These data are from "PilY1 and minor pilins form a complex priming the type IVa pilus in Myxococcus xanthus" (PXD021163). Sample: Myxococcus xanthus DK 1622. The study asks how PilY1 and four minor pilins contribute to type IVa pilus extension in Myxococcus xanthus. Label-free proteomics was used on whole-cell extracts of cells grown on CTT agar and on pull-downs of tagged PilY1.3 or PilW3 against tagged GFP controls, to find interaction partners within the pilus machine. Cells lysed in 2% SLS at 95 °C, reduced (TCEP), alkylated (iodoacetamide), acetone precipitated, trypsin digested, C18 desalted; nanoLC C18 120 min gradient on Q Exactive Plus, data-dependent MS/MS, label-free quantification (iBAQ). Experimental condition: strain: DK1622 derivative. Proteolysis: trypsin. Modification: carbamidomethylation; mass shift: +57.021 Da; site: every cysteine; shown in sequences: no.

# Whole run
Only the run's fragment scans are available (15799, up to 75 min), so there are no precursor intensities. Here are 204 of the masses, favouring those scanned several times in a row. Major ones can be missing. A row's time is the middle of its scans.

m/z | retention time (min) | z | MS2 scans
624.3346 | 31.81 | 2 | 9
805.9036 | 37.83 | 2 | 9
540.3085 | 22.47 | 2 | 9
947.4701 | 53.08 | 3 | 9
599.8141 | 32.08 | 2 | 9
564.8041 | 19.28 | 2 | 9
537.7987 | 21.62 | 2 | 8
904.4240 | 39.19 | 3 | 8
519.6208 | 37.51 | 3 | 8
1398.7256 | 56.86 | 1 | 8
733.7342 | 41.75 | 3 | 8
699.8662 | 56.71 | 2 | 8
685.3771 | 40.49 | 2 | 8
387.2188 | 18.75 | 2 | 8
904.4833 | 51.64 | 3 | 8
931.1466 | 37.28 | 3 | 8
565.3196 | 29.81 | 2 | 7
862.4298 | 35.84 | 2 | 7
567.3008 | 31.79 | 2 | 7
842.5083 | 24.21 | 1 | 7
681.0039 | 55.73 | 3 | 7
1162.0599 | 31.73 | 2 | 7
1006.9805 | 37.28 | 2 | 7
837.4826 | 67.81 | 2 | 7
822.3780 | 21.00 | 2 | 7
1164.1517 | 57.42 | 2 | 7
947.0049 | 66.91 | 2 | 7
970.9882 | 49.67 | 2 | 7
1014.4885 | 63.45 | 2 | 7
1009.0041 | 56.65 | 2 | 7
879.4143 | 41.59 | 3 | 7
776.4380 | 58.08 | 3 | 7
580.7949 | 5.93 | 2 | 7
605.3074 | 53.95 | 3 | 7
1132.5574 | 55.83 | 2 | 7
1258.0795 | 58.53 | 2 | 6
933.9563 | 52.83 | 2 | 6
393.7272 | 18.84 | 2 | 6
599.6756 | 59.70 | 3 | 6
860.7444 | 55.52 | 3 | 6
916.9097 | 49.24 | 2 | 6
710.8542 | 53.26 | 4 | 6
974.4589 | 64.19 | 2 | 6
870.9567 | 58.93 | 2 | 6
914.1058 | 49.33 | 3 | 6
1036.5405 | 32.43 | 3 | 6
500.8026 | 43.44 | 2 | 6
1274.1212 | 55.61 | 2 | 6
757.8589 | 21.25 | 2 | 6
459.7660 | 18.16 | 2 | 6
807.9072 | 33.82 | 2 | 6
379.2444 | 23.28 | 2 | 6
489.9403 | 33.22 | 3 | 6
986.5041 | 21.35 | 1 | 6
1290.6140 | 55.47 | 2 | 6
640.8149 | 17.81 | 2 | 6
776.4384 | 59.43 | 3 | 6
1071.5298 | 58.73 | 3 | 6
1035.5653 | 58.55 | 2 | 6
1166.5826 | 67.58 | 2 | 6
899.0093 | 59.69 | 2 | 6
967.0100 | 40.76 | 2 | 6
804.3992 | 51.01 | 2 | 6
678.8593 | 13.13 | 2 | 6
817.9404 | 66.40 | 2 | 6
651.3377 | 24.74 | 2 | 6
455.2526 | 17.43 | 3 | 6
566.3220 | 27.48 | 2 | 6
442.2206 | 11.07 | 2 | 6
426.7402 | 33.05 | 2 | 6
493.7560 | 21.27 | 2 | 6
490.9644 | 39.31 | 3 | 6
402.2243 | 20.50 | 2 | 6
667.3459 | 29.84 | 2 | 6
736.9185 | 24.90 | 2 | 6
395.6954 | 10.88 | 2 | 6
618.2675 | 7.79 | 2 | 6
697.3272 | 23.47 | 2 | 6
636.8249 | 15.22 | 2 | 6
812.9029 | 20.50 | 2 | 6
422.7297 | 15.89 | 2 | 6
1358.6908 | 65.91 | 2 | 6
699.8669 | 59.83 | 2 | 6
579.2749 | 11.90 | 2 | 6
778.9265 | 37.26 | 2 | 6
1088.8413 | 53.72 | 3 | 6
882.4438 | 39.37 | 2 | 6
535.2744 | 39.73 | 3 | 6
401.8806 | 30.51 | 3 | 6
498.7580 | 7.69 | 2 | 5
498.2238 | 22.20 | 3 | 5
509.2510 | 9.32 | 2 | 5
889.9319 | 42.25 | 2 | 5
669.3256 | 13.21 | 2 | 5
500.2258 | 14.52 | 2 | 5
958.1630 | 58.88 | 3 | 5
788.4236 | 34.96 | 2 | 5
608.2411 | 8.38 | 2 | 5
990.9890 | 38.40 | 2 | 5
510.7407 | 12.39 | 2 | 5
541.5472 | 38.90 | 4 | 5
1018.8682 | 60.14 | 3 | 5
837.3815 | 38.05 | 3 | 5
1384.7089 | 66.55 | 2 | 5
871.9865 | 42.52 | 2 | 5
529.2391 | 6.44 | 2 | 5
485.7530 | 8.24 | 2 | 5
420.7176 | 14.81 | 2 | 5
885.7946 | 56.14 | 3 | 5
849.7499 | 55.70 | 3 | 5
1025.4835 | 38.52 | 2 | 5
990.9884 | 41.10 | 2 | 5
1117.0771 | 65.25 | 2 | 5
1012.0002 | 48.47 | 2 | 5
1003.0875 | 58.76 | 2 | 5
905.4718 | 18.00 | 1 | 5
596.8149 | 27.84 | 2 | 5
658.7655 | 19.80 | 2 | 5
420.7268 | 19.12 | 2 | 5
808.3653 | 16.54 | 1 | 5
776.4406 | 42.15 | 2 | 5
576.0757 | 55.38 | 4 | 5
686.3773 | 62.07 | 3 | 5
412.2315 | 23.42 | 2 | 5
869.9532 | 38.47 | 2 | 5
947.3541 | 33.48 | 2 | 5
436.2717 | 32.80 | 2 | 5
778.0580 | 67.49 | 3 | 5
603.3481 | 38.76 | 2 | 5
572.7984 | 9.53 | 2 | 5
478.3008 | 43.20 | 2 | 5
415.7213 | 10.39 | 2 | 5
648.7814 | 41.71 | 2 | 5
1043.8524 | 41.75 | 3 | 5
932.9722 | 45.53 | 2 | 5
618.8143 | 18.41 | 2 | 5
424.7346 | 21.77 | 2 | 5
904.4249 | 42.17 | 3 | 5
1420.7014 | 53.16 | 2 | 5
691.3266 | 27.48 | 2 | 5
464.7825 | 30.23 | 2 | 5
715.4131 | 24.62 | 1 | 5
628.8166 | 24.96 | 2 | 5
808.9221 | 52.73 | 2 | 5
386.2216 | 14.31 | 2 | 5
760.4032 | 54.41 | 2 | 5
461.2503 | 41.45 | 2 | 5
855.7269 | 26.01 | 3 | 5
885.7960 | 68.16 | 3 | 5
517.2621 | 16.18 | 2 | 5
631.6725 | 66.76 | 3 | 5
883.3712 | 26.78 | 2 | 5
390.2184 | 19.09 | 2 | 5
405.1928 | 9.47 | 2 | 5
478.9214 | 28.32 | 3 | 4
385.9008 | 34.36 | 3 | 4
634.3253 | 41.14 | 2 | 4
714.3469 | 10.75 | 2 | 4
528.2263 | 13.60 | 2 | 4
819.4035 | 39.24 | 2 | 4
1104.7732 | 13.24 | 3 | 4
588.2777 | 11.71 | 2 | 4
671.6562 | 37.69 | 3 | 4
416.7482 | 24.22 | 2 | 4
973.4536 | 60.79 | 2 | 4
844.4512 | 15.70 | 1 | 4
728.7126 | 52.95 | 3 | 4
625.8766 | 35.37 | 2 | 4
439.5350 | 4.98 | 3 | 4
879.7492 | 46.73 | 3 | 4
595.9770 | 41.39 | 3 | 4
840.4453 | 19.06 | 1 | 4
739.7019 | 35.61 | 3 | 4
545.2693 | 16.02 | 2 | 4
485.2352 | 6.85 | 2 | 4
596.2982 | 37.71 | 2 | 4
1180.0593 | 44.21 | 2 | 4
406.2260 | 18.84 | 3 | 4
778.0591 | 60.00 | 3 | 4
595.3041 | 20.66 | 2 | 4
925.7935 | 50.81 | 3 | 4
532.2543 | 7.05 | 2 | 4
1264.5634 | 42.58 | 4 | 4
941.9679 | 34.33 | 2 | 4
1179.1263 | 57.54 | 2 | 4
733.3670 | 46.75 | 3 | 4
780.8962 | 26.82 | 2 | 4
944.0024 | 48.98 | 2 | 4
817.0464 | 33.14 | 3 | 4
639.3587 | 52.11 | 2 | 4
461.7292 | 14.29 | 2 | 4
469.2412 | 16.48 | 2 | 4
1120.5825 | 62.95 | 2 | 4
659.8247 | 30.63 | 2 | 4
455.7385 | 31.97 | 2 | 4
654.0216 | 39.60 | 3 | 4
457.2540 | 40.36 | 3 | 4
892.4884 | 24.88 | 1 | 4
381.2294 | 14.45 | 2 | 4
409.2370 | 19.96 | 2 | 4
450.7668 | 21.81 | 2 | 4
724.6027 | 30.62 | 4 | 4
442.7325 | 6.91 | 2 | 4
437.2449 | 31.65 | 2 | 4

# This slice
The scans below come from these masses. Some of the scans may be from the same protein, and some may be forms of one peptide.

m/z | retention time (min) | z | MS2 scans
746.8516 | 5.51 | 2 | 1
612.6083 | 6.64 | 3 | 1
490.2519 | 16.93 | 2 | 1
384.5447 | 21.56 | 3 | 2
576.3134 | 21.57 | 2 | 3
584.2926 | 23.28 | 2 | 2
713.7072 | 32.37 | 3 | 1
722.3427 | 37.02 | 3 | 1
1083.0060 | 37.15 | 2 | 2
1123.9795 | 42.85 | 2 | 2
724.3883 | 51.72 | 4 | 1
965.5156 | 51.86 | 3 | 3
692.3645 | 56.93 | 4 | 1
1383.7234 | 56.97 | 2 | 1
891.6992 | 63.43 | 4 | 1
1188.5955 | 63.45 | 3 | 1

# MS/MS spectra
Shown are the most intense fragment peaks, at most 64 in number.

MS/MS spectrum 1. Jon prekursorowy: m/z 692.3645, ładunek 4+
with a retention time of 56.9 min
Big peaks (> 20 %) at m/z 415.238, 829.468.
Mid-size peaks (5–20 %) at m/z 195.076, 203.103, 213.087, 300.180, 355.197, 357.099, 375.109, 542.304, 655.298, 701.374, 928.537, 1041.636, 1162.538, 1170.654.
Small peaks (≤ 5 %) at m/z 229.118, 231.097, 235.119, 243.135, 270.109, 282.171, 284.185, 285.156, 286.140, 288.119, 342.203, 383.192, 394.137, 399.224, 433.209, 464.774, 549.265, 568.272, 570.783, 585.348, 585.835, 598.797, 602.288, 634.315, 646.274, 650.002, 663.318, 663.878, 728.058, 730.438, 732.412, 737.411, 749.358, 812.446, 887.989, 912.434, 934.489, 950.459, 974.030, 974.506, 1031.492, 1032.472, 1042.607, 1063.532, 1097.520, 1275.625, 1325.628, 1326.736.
Sequence: ETGINAPHTAGMLFGVELVPFNRPAK (confidence 0.99)
Fragment assignments: [(203.103, "a2"), (213.087, "b2-18"), (229.118, "int(VE)"), (231.097, "b2"), (235.119, "int(PH)"), (243.135, "int(EL)"), (270.109, "b3-18"), (285.156, "int(GIN)"), (286.140, "int(GVE)"), (288.119, "b3"), (342.203, "int(VEL)"), (383.192, "b4-18"), (399.224, "int(GVEL)"), (415.238, "y7(2+)"), (433.209, "int(FGVE)"), (464.774, "y8(2+)"), (568.272, "b6-18"), (585.348, "y5"), (585.835, "y10(2+)"), (663.878, "y12(2+)"), (732.412, "y6"), (737.411, "y13(2+)"), (749.358, "b15(2+)"), (812.446, "y7-17"), (829.468, "y7"), (887.989, "y16(2+)"), (928.537, "y8"), (974.030, "y18(2+)"), (1031.492, "b11-18"), (1032.472, "b11-17"), (1162.538, "b12-18"), (1170.654, "y10"), (1275.625, "b13-18"), (1326.736, "y12")]

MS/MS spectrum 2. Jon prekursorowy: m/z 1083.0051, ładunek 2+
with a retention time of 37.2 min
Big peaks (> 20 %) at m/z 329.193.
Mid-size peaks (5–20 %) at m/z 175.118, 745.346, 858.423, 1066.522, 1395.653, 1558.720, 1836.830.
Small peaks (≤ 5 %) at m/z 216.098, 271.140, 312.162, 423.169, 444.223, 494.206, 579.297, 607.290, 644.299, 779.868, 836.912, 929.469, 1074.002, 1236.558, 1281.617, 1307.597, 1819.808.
Sequence: ASGMFLYNTNHALTAEDPGR (confidence 0.99)
Fragment assignments: [(175.118, "y1"), (216.098, "b3"), (312.162, "y3-17"), (329.193, "y3"), (423.169, "int(SGMF)"), (444.223, "y4"), (494.206, "b5"), (579.297, "a6"), (607.290, "b6"), (644.299, "y6"), (745.346, "y7"), (779.868, "y14(2+)"), (858.423, "y8"), (929.469, "y9"), (1066.522, "y10"), (1074.002, "precursor-18(2+)"), (1236.558, "b11"), (1281.617, "y12"), (1307.597, "b12"), (1395.653, "y13"), (1558.720, "y14"), (1819.808, "b17-17"), (1836.830, "b17")]

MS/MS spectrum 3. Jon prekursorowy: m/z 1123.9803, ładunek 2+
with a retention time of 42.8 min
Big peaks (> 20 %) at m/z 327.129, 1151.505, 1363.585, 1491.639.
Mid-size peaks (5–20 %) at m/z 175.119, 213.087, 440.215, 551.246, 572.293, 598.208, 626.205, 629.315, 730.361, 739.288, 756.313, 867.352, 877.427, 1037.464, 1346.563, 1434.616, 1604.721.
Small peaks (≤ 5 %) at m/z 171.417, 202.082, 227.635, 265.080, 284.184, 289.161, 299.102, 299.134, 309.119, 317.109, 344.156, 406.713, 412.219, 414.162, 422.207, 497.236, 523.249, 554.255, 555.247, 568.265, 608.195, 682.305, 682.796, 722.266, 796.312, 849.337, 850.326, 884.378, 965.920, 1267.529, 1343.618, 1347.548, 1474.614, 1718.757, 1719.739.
Sequence: DSNPDNLGAPDNCFTGPWNR (confidence 0.99)
Fragment assignments: [(175.119, "y1"), (202.082, "int(SN)"), (213.087, "int(PD)"), (289.161, "y2"), (299.102, "b3-18"), (299.134, "int(SNP)"), (317.109, "b3"), (327.129, "int(NPD)"), (414.162, "b4"), (440.215, "int(PDNL)"), (497.236, "int(PDNLG)"), (572.293, "y4"), (626.205, "b6-17"), (629.315, "y5"), (730.361, "y6"), (739.288, "b7-17"), (756.313, "b7"), (796.312, "b8-17"), (867.352, "b9-17"), (877.427, "y7"), (884.378, "b9"), (965.920, "y17(2+)"), (1037.464, "y8"), (1151.505, "y9"), (1346.563, "y11-17"), (1363.585, "y11"), (1434.616, "y12"), (1474.614, "y13-17"), (1491.639, "y13"), (1604.721, "y14"), (1718.757, "y15")]

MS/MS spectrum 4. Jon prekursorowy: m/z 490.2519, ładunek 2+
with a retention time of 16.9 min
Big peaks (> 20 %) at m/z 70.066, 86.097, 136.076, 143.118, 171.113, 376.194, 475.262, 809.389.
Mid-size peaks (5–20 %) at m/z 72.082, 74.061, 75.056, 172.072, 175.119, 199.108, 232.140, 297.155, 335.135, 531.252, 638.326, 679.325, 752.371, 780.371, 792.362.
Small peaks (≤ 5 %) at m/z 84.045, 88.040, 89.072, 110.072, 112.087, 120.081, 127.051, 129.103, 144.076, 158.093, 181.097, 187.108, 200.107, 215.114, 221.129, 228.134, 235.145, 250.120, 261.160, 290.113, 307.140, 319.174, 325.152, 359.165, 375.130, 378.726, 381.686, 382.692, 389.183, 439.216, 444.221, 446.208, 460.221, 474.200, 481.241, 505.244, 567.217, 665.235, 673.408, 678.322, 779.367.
Sequence: GIGNYVGSGR (confidence 0.99)
Fragment assignments: [(72.082, "imm V"), (86.097, "imm L/I"), (112.087, "imm R-17"), (136.076, "imm Y"), (143.118, "a2"), (144.076, "int(GN-28)"), (158.093, "y1-17"), (171.113, "b2"), (172.072, "int(GN)"), (175.119, "y1"), (215.114, "y2-17"), (228.134, "b3"), (232.140, "y2"), (319.174, "y3"), (325.152, "b4-17"), (335.135, "int(GNY)"), (359.165, "y4-17"), (376.194, "y4"), (475.262, "y5"), (481.241, "precursor-18(2+)"), (505.244, "b5"), (638.326, "y6"), (752.371, "y7"), (792.362, "y8-17"), (809.389, "y8")]
Probable second peptide in the scan: TPTFSPDGR, 2+, precursor 489.24. Ions: b2 199.108, y4 444.221, y5 531.252, y6 678.322, y7 779.367

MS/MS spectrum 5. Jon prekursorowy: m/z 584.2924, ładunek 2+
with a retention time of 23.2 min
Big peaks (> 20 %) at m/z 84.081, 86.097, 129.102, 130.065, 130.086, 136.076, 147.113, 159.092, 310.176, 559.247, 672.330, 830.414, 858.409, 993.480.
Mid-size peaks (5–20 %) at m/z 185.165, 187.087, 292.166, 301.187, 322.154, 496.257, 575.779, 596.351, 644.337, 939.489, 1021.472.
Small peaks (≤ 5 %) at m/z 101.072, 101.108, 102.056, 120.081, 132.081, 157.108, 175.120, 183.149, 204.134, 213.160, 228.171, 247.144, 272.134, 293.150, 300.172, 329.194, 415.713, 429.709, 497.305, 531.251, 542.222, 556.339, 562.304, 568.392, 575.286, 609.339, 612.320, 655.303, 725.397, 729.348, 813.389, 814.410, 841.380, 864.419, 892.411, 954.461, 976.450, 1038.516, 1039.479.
Sequence: RDASELWYK (confidence 0.99)
Fragment assignments: [(84.081, "imm K-17"), (86.097, "imm L/I"), (101.108, "imm K"), (102.056, "imm E"), (129.102, "y1-18"), (130.086, "y1-17"), (136.076, "imm Y"), (147.113, "y1"), (159.092, "imm W"), (272.134, "b2"), (292.166, "y2-18"), (293.150, "y2-17"), (300.172, "int(LW)"), (310.176, "y2"), (429.709, "b7(2+)"), (496.257, "y3"), (531.251, "a5"), (542.222, "b5-17"), (559.247, "b5"), (575.286, "precursor-18(2+)"), (575.779, "precursor-17(2+)"), (609.339, "y4"), (644.337, "a6"), (655.303, "b6-17"), (672.330, "b6"), (830.414, "a7"), (841.380, "b7-17"), (858.409, "b7"), (993.480, "a8"), (1021.472, "b8")]

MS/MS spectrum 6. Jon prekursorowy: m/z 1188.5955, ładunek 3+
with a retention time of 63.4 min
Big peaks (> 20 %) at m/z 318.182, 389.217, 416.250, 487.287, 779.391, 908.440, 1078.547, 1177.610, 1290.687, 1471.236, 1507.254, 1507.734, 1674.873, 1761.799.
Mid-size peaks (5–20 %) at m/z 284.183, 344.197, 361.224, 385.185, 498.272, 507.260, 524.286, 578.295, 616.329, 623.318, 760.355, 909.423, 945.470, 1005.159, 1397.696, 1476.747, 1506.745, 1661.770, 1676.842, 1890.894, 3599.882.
Sequence: FGLAYAFFNQEKDETKPTWIVGLEYEAPTAK (confidence 0.99)
Fragment assignments: [(318.182, "b3"), (361.224, "a4"), (385.185, "int(PTW)"), (389.217, "b4"), (416.250, "y4"), (487.287, "y5"), (498.272, "int(PTWI)"), (616.329, "y6"), (623.318, "b6"), (779.391, "y7"), (908.440, "y8"), (1078.547, "y10"), (1177.610, "y11"), (1290.687, "y12"), (1397.696, "y24(2+)"), (1471.236, "y25(2+)"), (1506.745, "y26(2+)"), (1507.254, "y26(2+)+i"), (1674.873, "y15"), (1761.799, "b15")]

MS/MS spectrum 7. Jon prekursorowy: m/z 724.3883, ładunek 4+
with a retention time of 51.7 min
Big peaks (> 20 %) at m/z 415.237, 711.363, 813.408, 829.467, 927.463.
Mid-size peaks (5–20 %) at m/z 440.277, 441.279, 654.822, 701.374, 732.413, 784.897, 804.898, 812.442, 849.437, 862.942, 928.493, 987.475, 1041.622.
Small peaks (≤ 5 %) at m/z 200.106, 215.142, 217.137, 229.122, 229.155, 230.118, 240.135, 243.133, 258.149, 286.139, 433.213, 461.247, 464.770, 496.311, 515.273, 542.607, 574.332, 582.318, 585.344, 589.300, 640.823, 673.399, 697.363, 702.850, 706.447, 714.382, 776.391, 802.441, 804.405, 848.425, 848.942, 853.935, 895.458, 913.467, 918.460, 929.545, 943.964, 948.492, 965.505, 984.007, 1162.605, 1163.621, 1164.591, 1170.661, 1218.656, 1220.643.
Compared with scan 1, this peptide measures about 128.10 Da heavier. The peaks in common include that scan's y5, y6, y7, y7(2+), y8(2+) and y10. Shifted by that mass, divided by the ion's charge: scan 1's b15(2+) to 813.408 (b16(2+) here).
Sequence: KETGINAPHTAGMLFGVELVPFNRPAK (confidence 0.99)
Fragment assignments: [(240.135, "b2-18"), (243.133, "int(EL)"), (258.149, "b2"), (286.139, "int(GVE)"), (415.237, "y7(2+)"), (464.770, "y8(2+)"), (515.273, "int(PFNR)"), (542.607, "b16(3+)"), (585.344, "y5"), (589.300, "b12(2+)"), (654.822, "b13(2+)"), (702.850, "b14-17(2+)"), (711.363, "b14(2+)"), (714.382, "b7"), (732.413, "y6"), (776.391, "b15-17(2+)"), (784.897, "b15(2+)"), (804.405, "b16-18(2+)"), (804.898, "b16-17(2+)"), (812.442, "y7-17"), (813.408, "b16(2+)"), (829.467, "y7"), (853.935, "b17-18(2+)"), (862.942, "b17(2+)"), (918.460, "b18-18(2+)"), (927.463, "b18(2+)"), (948.492, "b9"), (965.505, "y18-17(2+)"), (984.007, "b19(2+)"), (1041.622, "y9"), (1170.661, "y10")]

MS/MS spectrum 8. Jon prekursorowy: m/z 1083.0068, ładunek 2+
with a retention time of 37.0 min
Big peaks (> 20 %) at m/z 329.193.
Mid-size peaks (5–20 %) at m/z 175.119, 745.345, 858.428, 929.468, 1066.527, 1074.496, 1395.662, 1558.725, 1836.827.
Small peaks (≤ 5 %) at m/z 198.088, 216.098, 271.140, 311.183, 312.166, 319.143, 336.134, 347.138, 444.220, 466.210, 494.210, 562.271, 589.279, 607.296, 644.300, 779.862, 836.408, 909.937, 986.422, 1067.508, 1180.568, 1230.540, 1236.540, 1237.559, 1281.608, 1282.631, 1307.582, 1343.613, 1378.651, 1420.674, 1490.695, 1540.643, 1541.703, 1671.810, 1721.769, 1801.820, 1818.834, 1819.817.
Same precursor as scan 2 and at about the same time. Shared peaks include scan 2's y7, y8, y9, y10, y12, y13, y14 and y14(2+).
Sequence: ASGMFLYNTNHALTAEDPGR (confidence 0.99)
Fragment assignments: [(175.119, "y1"), (198.088, "b3-18"), (216.098, "b3"), (311.183, "y3-18"), (312.166, "y3-17"), (319.143, "a4"), (329.193, "y3"), (347.138, "b4"), (444.220, "y4"), (466.210, "a5"), (494.210, "b5"), (589.279, "b6-18"), (607.296, "b6"), (644.300, "y6"), (745.345, "y7"), (779.862, "y14(2+)"), (836.408, "y15(2+)"), (858.428, "y8"), (909.937, "y16(2+)"), (929.468, "y9"), (1066.527, "y10"), (1074.496, "precursor-17(2+)"), (1180.568, "y11"), (1236.540, "b11"), (1281.608, "y12"), (1307.582, "b12"), (1395.662, "y13"), (1420.674, "b13"), (1541.703, "y14-17"), (1558.725, "y14"), (1671.810, "y15"), (1836.827, "b17")]

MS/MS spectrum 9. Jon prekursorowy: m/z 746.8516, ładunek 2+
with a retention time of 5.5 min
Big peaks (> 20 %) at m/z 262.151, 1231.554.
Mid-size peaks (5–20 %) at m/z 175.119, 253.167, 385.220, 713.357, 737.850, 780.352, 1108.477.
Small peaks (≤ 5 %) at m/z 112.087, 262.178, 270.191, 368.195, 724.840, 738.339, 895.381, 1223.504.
Sequence: LRDAAADTTNSDSR (confidence 0.90)
Fragment assignments: [(112.087, "imm R-17"), (175.119, "y1"), (253.167, "b2-17"), (262.151, "y2"), (270.191, "b2"), (368.195, "b3-17"), (385.220, "b3"), (713.357, "b7"), (737.850, "precursor-18(2+)"), (738.339, "precursor-17(2+)"), (780.352, "y7"), (895.381, "y8"), (1108.477, "y11"), (1223.504, "y12"), (1231.554, "b12")]

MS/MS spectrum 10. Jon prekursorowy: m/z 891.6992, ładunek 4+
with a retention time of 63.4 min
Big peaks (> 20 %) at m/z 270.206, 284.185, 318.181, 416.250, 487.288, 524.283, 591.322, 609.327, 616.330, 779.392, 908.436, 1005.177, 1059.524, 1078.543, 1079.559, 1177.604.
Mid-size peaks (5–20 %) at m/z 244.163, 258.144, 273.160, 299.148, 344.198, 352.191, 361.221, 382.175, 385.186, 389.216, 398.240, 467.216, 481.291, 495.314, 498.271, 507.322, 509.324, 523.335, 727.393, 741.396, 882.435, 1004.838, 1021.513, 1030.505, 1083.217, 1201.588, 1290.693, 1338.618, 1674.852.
Same neutral mass as scan 6, in a different charge state and at about the same time. Recurring here: scan 6's y4, y5, y6, y7, y8, y10, y11 and y12.
Sequence: FGLAYAFFNQEKDETKPTWIVGLEYEAPTAK (confidence 0.90)
Fragment assignments: [(258.144, "int(EK)"), (318.181, "b3"), (361.221, "a4"), (382.175, "int(YAF)"), (385.186, "int(PTW)"), (389.216, "b4"), (398.240, "y4-18"), (416.250, "y4"), (487.288, "y5"), (498.271, "int(PTWI)"), (616.330, "y6"), (779.392, "y7"), (908.436, "y8"), (1004.838, "y26(3+)"), (1005.177, "y26(3+)+i"), (1021.513, "y9"), (1078.543, "y10"), (1177.604, "y11"), (1290.693, "y12")]

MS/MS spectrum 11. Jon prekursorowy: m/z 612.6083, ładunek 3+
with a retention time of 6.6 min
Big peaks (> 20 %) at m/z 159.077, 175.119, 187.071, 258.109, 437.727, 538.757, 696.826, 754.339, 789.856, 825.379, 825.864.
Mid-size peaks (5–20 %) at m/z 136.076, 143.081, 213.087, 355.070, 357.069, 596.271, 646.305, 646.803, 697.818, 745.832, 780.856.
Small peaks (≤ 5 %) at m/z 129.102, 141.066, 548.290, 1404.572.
Sequence: DAAADTTNSDSRGNIGDR (confidence 0.90)
Fragment assignments: [(143.081, "int(AA)"), (159.077, "a2"), (175.119, "y1"), (187.071, "b2"), (258.109, "b3"), (437.727, "y8(2+)"), (538.757, "y10(2+)"), (646.305, "y12(2+)"), (696.826, "y13(2+)"), (745.832, "y14-17(2+)"), (754.339, "y14(2+)"), (780.856, "y15-18(2+)"), (789.856, "y15(2+)"), (825.379, "y16(2+)")]

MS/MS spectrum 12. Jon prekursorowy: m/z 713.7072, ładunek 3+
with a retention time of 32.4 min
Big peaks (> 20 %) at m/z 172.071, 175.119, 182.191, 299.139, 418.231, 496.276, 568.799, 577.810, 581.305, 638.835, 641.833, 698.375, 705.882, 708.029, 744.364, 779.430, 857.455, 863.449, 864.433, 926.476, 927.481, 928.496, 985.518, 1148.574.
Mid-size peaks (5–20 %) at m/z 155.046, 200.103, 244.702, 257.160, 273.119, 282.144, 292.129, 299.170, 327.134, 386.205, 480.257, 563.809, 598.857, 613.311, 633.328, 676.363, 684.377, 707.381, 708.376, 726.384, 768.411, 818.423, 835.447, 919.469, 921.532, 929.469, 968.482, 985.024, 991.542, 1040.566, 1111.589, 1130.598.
Sequence: GNIGDRIHKYQLYTAFSR (confidence 0.99)
Fragment assignments: [(155.046, "b2-17"), (172.071, "b2"), (175.119, "y1"), (257.160, "a3"), (292.129, "int(YQ)"), (480.257, "y4"), (496.276, "b9(2+)"), (568.799, "b10-18(2+)"), (577.810, "b10(2+)"), (581.305, "y5"), (613.311, "b6"), (633.328, "b11-17(2+)"), (638.835, "y10(2+)"), (641.833, "b11(2+)"), (698.375, "b12(2+)"), (708.029, "precursor-17(3+)"), (708.376, "b7-18"), (726.384, "b7"), (744.364, "y6"), (857.455, "y7"), (863.449, "b8"), (919.469, "y15-17(2+)"), (968.482, "y8-17"), (985.518, "y8"), (991.542, "b9"), (1148.574, "y9")]

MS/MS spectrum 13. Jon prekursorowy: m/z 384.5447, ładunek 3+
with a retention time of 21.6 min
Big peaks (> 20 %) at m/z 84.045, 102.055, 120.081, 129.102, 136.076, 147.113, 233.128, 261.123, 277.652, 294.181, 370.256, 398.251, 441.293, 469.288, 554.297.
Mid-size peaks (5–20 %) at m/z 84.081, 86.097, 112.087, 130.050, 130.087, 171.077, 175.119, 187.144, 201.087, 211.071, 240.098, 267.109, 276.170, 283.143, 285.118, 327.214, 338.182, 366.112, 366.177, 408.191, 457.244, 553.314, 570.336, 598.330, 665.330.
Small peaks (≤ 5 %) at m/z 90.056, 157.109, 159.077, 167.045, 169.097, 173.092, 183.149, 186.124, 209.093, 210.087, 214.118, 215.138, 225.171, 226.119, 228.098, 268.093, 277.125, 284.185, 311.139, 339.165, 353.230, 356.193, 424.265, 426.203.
Sequence: RIGAAEPYFK (confidence 0.99)
Fragment assignments: [(84.045, "imm E-18"), (84.081, "imm K-17"), (86.097, "imm L/I"), (102.055, "imm E"), (112.087, "imm R-17"), (120.081, "imm F"), (129.102, "y1-18"), (130.087, "y1-17"), (136.076, "imm Y"), (147.113, "y1"), (173.092, "int(AE-28)"), (201.087, "int(AE)"), (233.128, "int(PY-28)"), (261.123, "int(PY)"), (276.170, "y2-18"), (277.652, "y4(2+)"), (283.143, "int(YF-28)"), (294.181, "y2"), (311.139, "int(YF)"), (327.214, "b3"), (370.256, "a4"), (398.251, "b4"), (408.191, "int(PYF)"), (441.293, "a5"), (457.244, "y3"), (469.288, "b5"), (554.297, "y4"), (570.336, "a6"), (598.330, "b6"), (665.330, "y5-18")]

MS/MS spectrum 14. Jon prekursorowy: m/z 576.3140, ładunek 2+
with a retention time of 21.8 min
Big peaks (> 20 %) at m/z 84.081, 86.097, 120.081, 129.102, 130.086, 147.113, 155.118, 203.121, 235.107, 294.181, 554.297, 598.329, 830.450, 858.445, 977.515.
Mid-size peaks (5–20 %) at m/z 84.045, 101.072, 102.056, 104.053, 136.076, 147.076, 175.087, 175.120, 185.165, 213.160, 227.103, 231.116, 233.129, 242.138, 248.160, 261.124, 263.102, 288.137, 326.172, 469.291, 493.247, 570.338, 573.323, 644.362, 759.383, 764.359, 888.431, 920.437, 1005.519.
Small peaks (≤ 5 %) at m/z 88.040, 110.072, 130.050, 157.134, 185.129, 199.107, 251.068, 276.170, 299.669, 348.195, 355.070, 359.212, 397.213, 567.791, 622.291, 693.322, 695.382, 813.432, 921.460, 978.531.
The same neutral mass as scan 13, in a different charge state and at about the same time. Recurring here: that scan's b5, b6, y1, y2 and y4.
Sequence: RIGAAEPYFK (confidence 0.99)
Fragment assignments: [(84.045, "imm E-18"), (84.081, "imm K-17"), (86.097, "imm L/I"), (102.056, "imm E"), (120.081, "imm F"), (129.102, "y1-18"), (130.086, "y1-17"), (136.076, "imm Y"), (147.113, "y1"), (199.107, "int(EP-28)"), (227.103, "int(EP)"), (233.129, "int(PY-28)"), (261.124, "int(PY)"), (276.170, "y2-18"), (294.181, "y2"), (299.669, "b6(2+)"), (348.195, "b7(2+)"), (469.291, "b5"), (554.297, "y4"), (570.338, "a6"), (598.329, "b6"), (695.382, "b7"), (830.450, "a8"), (858.445, "b8"), (977.515, "y9-18"), (1005.519, "b9")]
Probable second peptide in the scan: DFEDAPEVTK, 2+, precursor 575.77. Ions: y2 248.160, b2 263.102, y5 573.323, y6 644.362, y7 759.383, y8 888.431

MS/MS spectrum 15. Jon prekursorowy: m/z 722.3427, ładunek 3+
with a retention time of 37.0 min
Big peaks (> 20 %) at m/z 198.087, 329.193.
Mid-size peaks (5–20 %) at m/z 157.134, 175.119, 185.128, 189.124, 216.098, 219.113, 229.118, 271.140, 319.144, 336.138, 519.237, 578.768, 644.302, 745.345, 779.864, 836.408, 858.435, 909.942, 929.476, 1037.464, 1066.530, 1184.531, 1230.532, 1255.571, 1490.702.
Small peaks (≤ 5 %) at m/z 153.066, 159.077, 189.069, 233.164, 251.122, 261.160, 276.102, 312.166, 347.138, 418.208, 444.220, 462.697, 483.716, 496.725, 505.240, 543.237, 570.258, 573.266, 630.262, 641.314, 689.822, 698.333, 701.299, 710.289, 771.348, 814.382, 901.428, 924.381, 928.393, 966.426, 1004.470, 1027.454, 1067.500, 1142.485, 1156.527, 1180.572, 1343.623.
Same neutral mass as scan 8, in a different charge state and at about the same time. Shared peaks include scan 8's y7, y8, y9, y10, y11, y14(2+), y15(2+) and y16(2+).
Sequence: ASGMFLYNTNHALTAEDPGR (confidence 0.99)
Fragment assignments: [(157.134, "int(AL-28)"), (159.077, "b2"), (175.119, "y1"), (185.128, "int(AL)"), (189.069, "int(GM)"), (198.087, "b3-18"), (216.098, "b3"), (233.164, "int(FL-28)"), (261.160, "int(FL)"), (276.102, "int(SGM)"), (312.166, "y3-17"), (319.144, "a4"), (329.193, "y3"), (336.138, "int(GMF)"), (347.138, "b4"), (444.220, "y4"), (573.266, "y5"), (641.314, "y12(2+)"), (644.302, "y6"), (689.822, "y13-17(2+)"), (698.333, "y13(2+)"), (745.345, "y7"), (771.348, "y14-17(2+)"), (779.864, "y14(2+)"), (836.408, "y15(2+)"), (858.435, "y8"), (901.428, "y16-17(2+)"), (909.942, "y16(2+)"), (929.476, "y9"), (1066.530, "y10"), (1180.572, "y11")]

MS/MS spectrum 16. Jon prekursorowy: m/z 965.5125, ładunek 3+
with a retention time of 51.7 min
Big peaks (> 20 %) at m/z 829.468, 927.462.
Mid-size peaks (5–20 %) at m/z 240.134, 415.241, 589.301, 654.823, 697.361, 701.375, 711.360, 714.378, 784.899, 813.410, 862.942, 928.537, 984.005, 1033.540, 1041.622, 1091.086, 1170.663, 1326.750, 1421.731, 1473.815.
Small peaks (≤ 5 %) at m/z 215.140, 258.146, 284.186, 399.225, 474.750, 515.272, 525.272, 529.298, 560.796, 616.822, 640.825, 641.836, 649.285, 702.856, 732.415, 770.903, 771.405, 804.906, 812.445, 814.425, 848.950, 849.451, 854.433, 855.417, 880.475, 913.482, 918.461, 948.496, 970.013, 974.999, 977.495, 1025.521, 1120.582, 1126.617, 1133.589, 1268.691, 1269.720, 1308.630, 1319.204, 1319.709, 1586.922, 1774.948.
Same neutral mass as scan 7, in a different charge state and at about the same time. Recurring here: that scan's b17(2+), b18(2+), b19(2+), y6, y7, y7(2+), y9 and y10.
Sequence: KETGINAPHTAGMLFGVELVPFNRPAK (confidence 0.99)
Fragment assignments: [(240.134, "b2-18"), (258.146, "b2"), (399.225, "int(GVEL)"), (415.241, "y7(2+)"), (474.750, "b9(2+)"), (515.272, "int(PFNR)"), (525.272, "b10(2+)"), (529.298, "b5"), (560.796, "b11(2+)"), (589.301, "b12(2+)"), (654.823, "b13(2+)"), (697.361, "b7-17"), (702.856, "b14-17(2+)"), (711.360, "b14(2+)"), (714.378, "b7"), (732.415, "y6"), (784.899, "b15(2+)"), (804.906, "b16-17(2+)"), (812.445, "y7-17"), (813.410, "b16(2+)"), (829.468, "y7"), (854.433, "b17-17(2+)"), (862.942, "b17(2+)"), (918.461, "b18-18(2+)"), (927.462, "b18(2+)"), (928.537, "y8"), (948.496, "b9"), (974.999, "b19-18(2+)"), (984.005, "b19(2+)"), (1033.540, "b20(2+)"), (1041.622, "y9"), (1091.086, "y20(2+)"), (1120.582, "b11"), (1126.617, "y21(2+)"), (1170.663, "y10"), (1268.691, "y24(2+)"), (1269.720, "y11"), (1308.630, "b13"), (1319.204, "y25(2+)"), (1319.709, "y25(2+)+i"), (1326.750, "y12"), (1421.731, "b14"), (1473.815, "y13"), (1586.922, "y14"), (1774.948, "y16")]

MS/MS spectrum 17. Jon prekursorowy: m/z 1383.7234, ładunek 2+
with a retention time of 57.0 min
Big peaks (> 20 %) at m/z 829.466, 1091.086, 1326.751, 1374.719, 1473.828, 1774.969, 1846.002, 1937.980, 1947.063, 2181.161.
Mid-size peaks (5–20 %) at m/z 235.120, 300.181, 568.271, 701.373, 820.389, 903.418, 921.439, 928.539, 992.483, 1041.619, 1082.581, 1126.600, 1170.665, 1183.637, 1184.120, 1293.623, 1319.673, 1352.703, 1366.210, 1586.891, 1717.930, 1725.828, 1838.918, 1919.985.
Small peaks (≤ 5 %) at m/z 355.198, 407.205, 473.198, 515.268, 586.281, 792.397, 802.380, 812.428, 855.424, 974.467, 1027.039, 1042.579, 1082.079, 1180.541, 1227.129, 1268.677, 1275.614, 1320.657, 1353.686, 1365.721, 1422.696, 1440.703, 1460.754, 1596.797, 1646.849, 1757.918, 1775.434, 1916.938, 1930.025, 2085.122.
Same neutral mass as scan 1, in a different charge state and at about the same time. Recurring here: scan 1's y7, y8, y10 and y12.
Sequence: ETGINAPHTAGMLFGVELVPFNRPAK (confidence 0.99)
Fragment assignments: [(235.120, "int(PH)"), (407.205, "int(APHT)"), (568.271, "b6-18"), (586.281, "b6"), (792.397, "a8"), (802.380, "b8-18"), (812.428, "y7-17"), (820.389, "b8"), (829.466, "y7"), (903.418, "b9-18"), (921.439, "b9"), (928.539, "y8"), (974.467, "b10-18"), (992.483, "b10"), (1041.619, "y9"), (1042.579, "y19(2+)"), (1082.079, "y20-18(2+)"), (1082.581, "y20-17(2+)"), (1091.086, "y20(2+)"), (1126.600, "y21(2+)"), (1170.665, "y10"), (1180.541, "b12"), (1183.637, "y22(2+)"), (1268.677, "y24(2+)"), (1275.614, "b13-18"), (1293.623, "b13"), (1326.751, "y12"), (1374.719, "precursor-18(2+)"), (1422.696, "b14-18"), (1440.703, "b14"), (1473.828, "y13"), (1586.891, "y14"), (1596.797, "b16"), (1717.930, "y15"), (1725.828, "b17"), (1757.918, "y16-17"), (1774.969, "y16"), (1838.918, "b18"), (1846.002, "y17"), (1919.985, "b19-18"), (1930.025, "y18-17"), (1937.980, "b19"), (1947.063, "y18"), (2181.161, "y20")]

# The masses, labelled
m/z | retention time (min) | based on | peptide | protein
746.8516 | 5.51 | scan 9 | LRDAAADTTNSDSR | Porin (Q1D6H7)
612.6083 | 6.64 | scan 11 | DAAADTTNSDSRGNIGDR | Porin (Q1D6H7)
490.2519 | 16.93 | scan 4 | GIGNYVGSGR | Porin (Q1D6H7)
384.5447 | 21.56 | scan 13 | RIGAAEPYFK | Porin (Q1D6H7)
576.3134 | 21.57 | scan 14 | RIGAAEPYFK | Porin (Q1D6H7)
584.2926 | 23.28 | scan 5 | RDASELWYK | Porin (Q1D6H7)
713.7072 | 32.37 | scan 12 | GNIGDRIHKYQLYTAFSR | Porin (Q1D6H7)
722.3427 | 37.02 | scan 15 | ASGMFLYNTNHALTAEDPGR | Porin (Q1D6H7)
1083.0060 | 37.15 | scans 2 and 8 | ASGMFLYNTNHALTAEDPGR | Porin (Q1D6H7)
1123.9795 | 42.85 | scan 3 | DSNPDNLGAPDNCFTGPWNR | Porin (Q1D6H7)
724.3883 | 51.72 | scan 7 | KETGINAPHTAGMLFGVELVPFNRPAK | Porin (Q1D6H7)
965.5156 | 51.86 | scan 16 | KETGINAPHTAGMLFGVELVPFNRPAK | Porin (Q1D6H7)
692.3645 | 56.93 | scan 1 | ETGINAPHTAGMLFGVELVPFNRPAK | Porin (Q1D6H7)
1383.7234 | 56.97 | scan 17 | ETGINAPHTAGMLFGVELVPFNRPAK | Porin (Q1D6H7)
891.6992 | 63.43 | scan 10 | FGLAYAFFNQEKDETKPTWIVGLEYEAPTAK | Porin (Q1D6H7)
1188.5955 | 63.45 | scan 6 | FGLAYAFFNQEKDETKPTWIVGLEYEAPTAK | Porin (Q1D6H7)

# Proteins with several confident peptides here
- Scans 1, 2, 3, 4, 5, 6, 7, 8, 9, 10, 11, 12, 13, 14, 15, 16 and 17: 11 peptides of Porin (MXAN_3553, Q1D6H7). These scans cover residues 69-77, 166-238, 258-304, 314-323 and 362-381 of its 431 residues.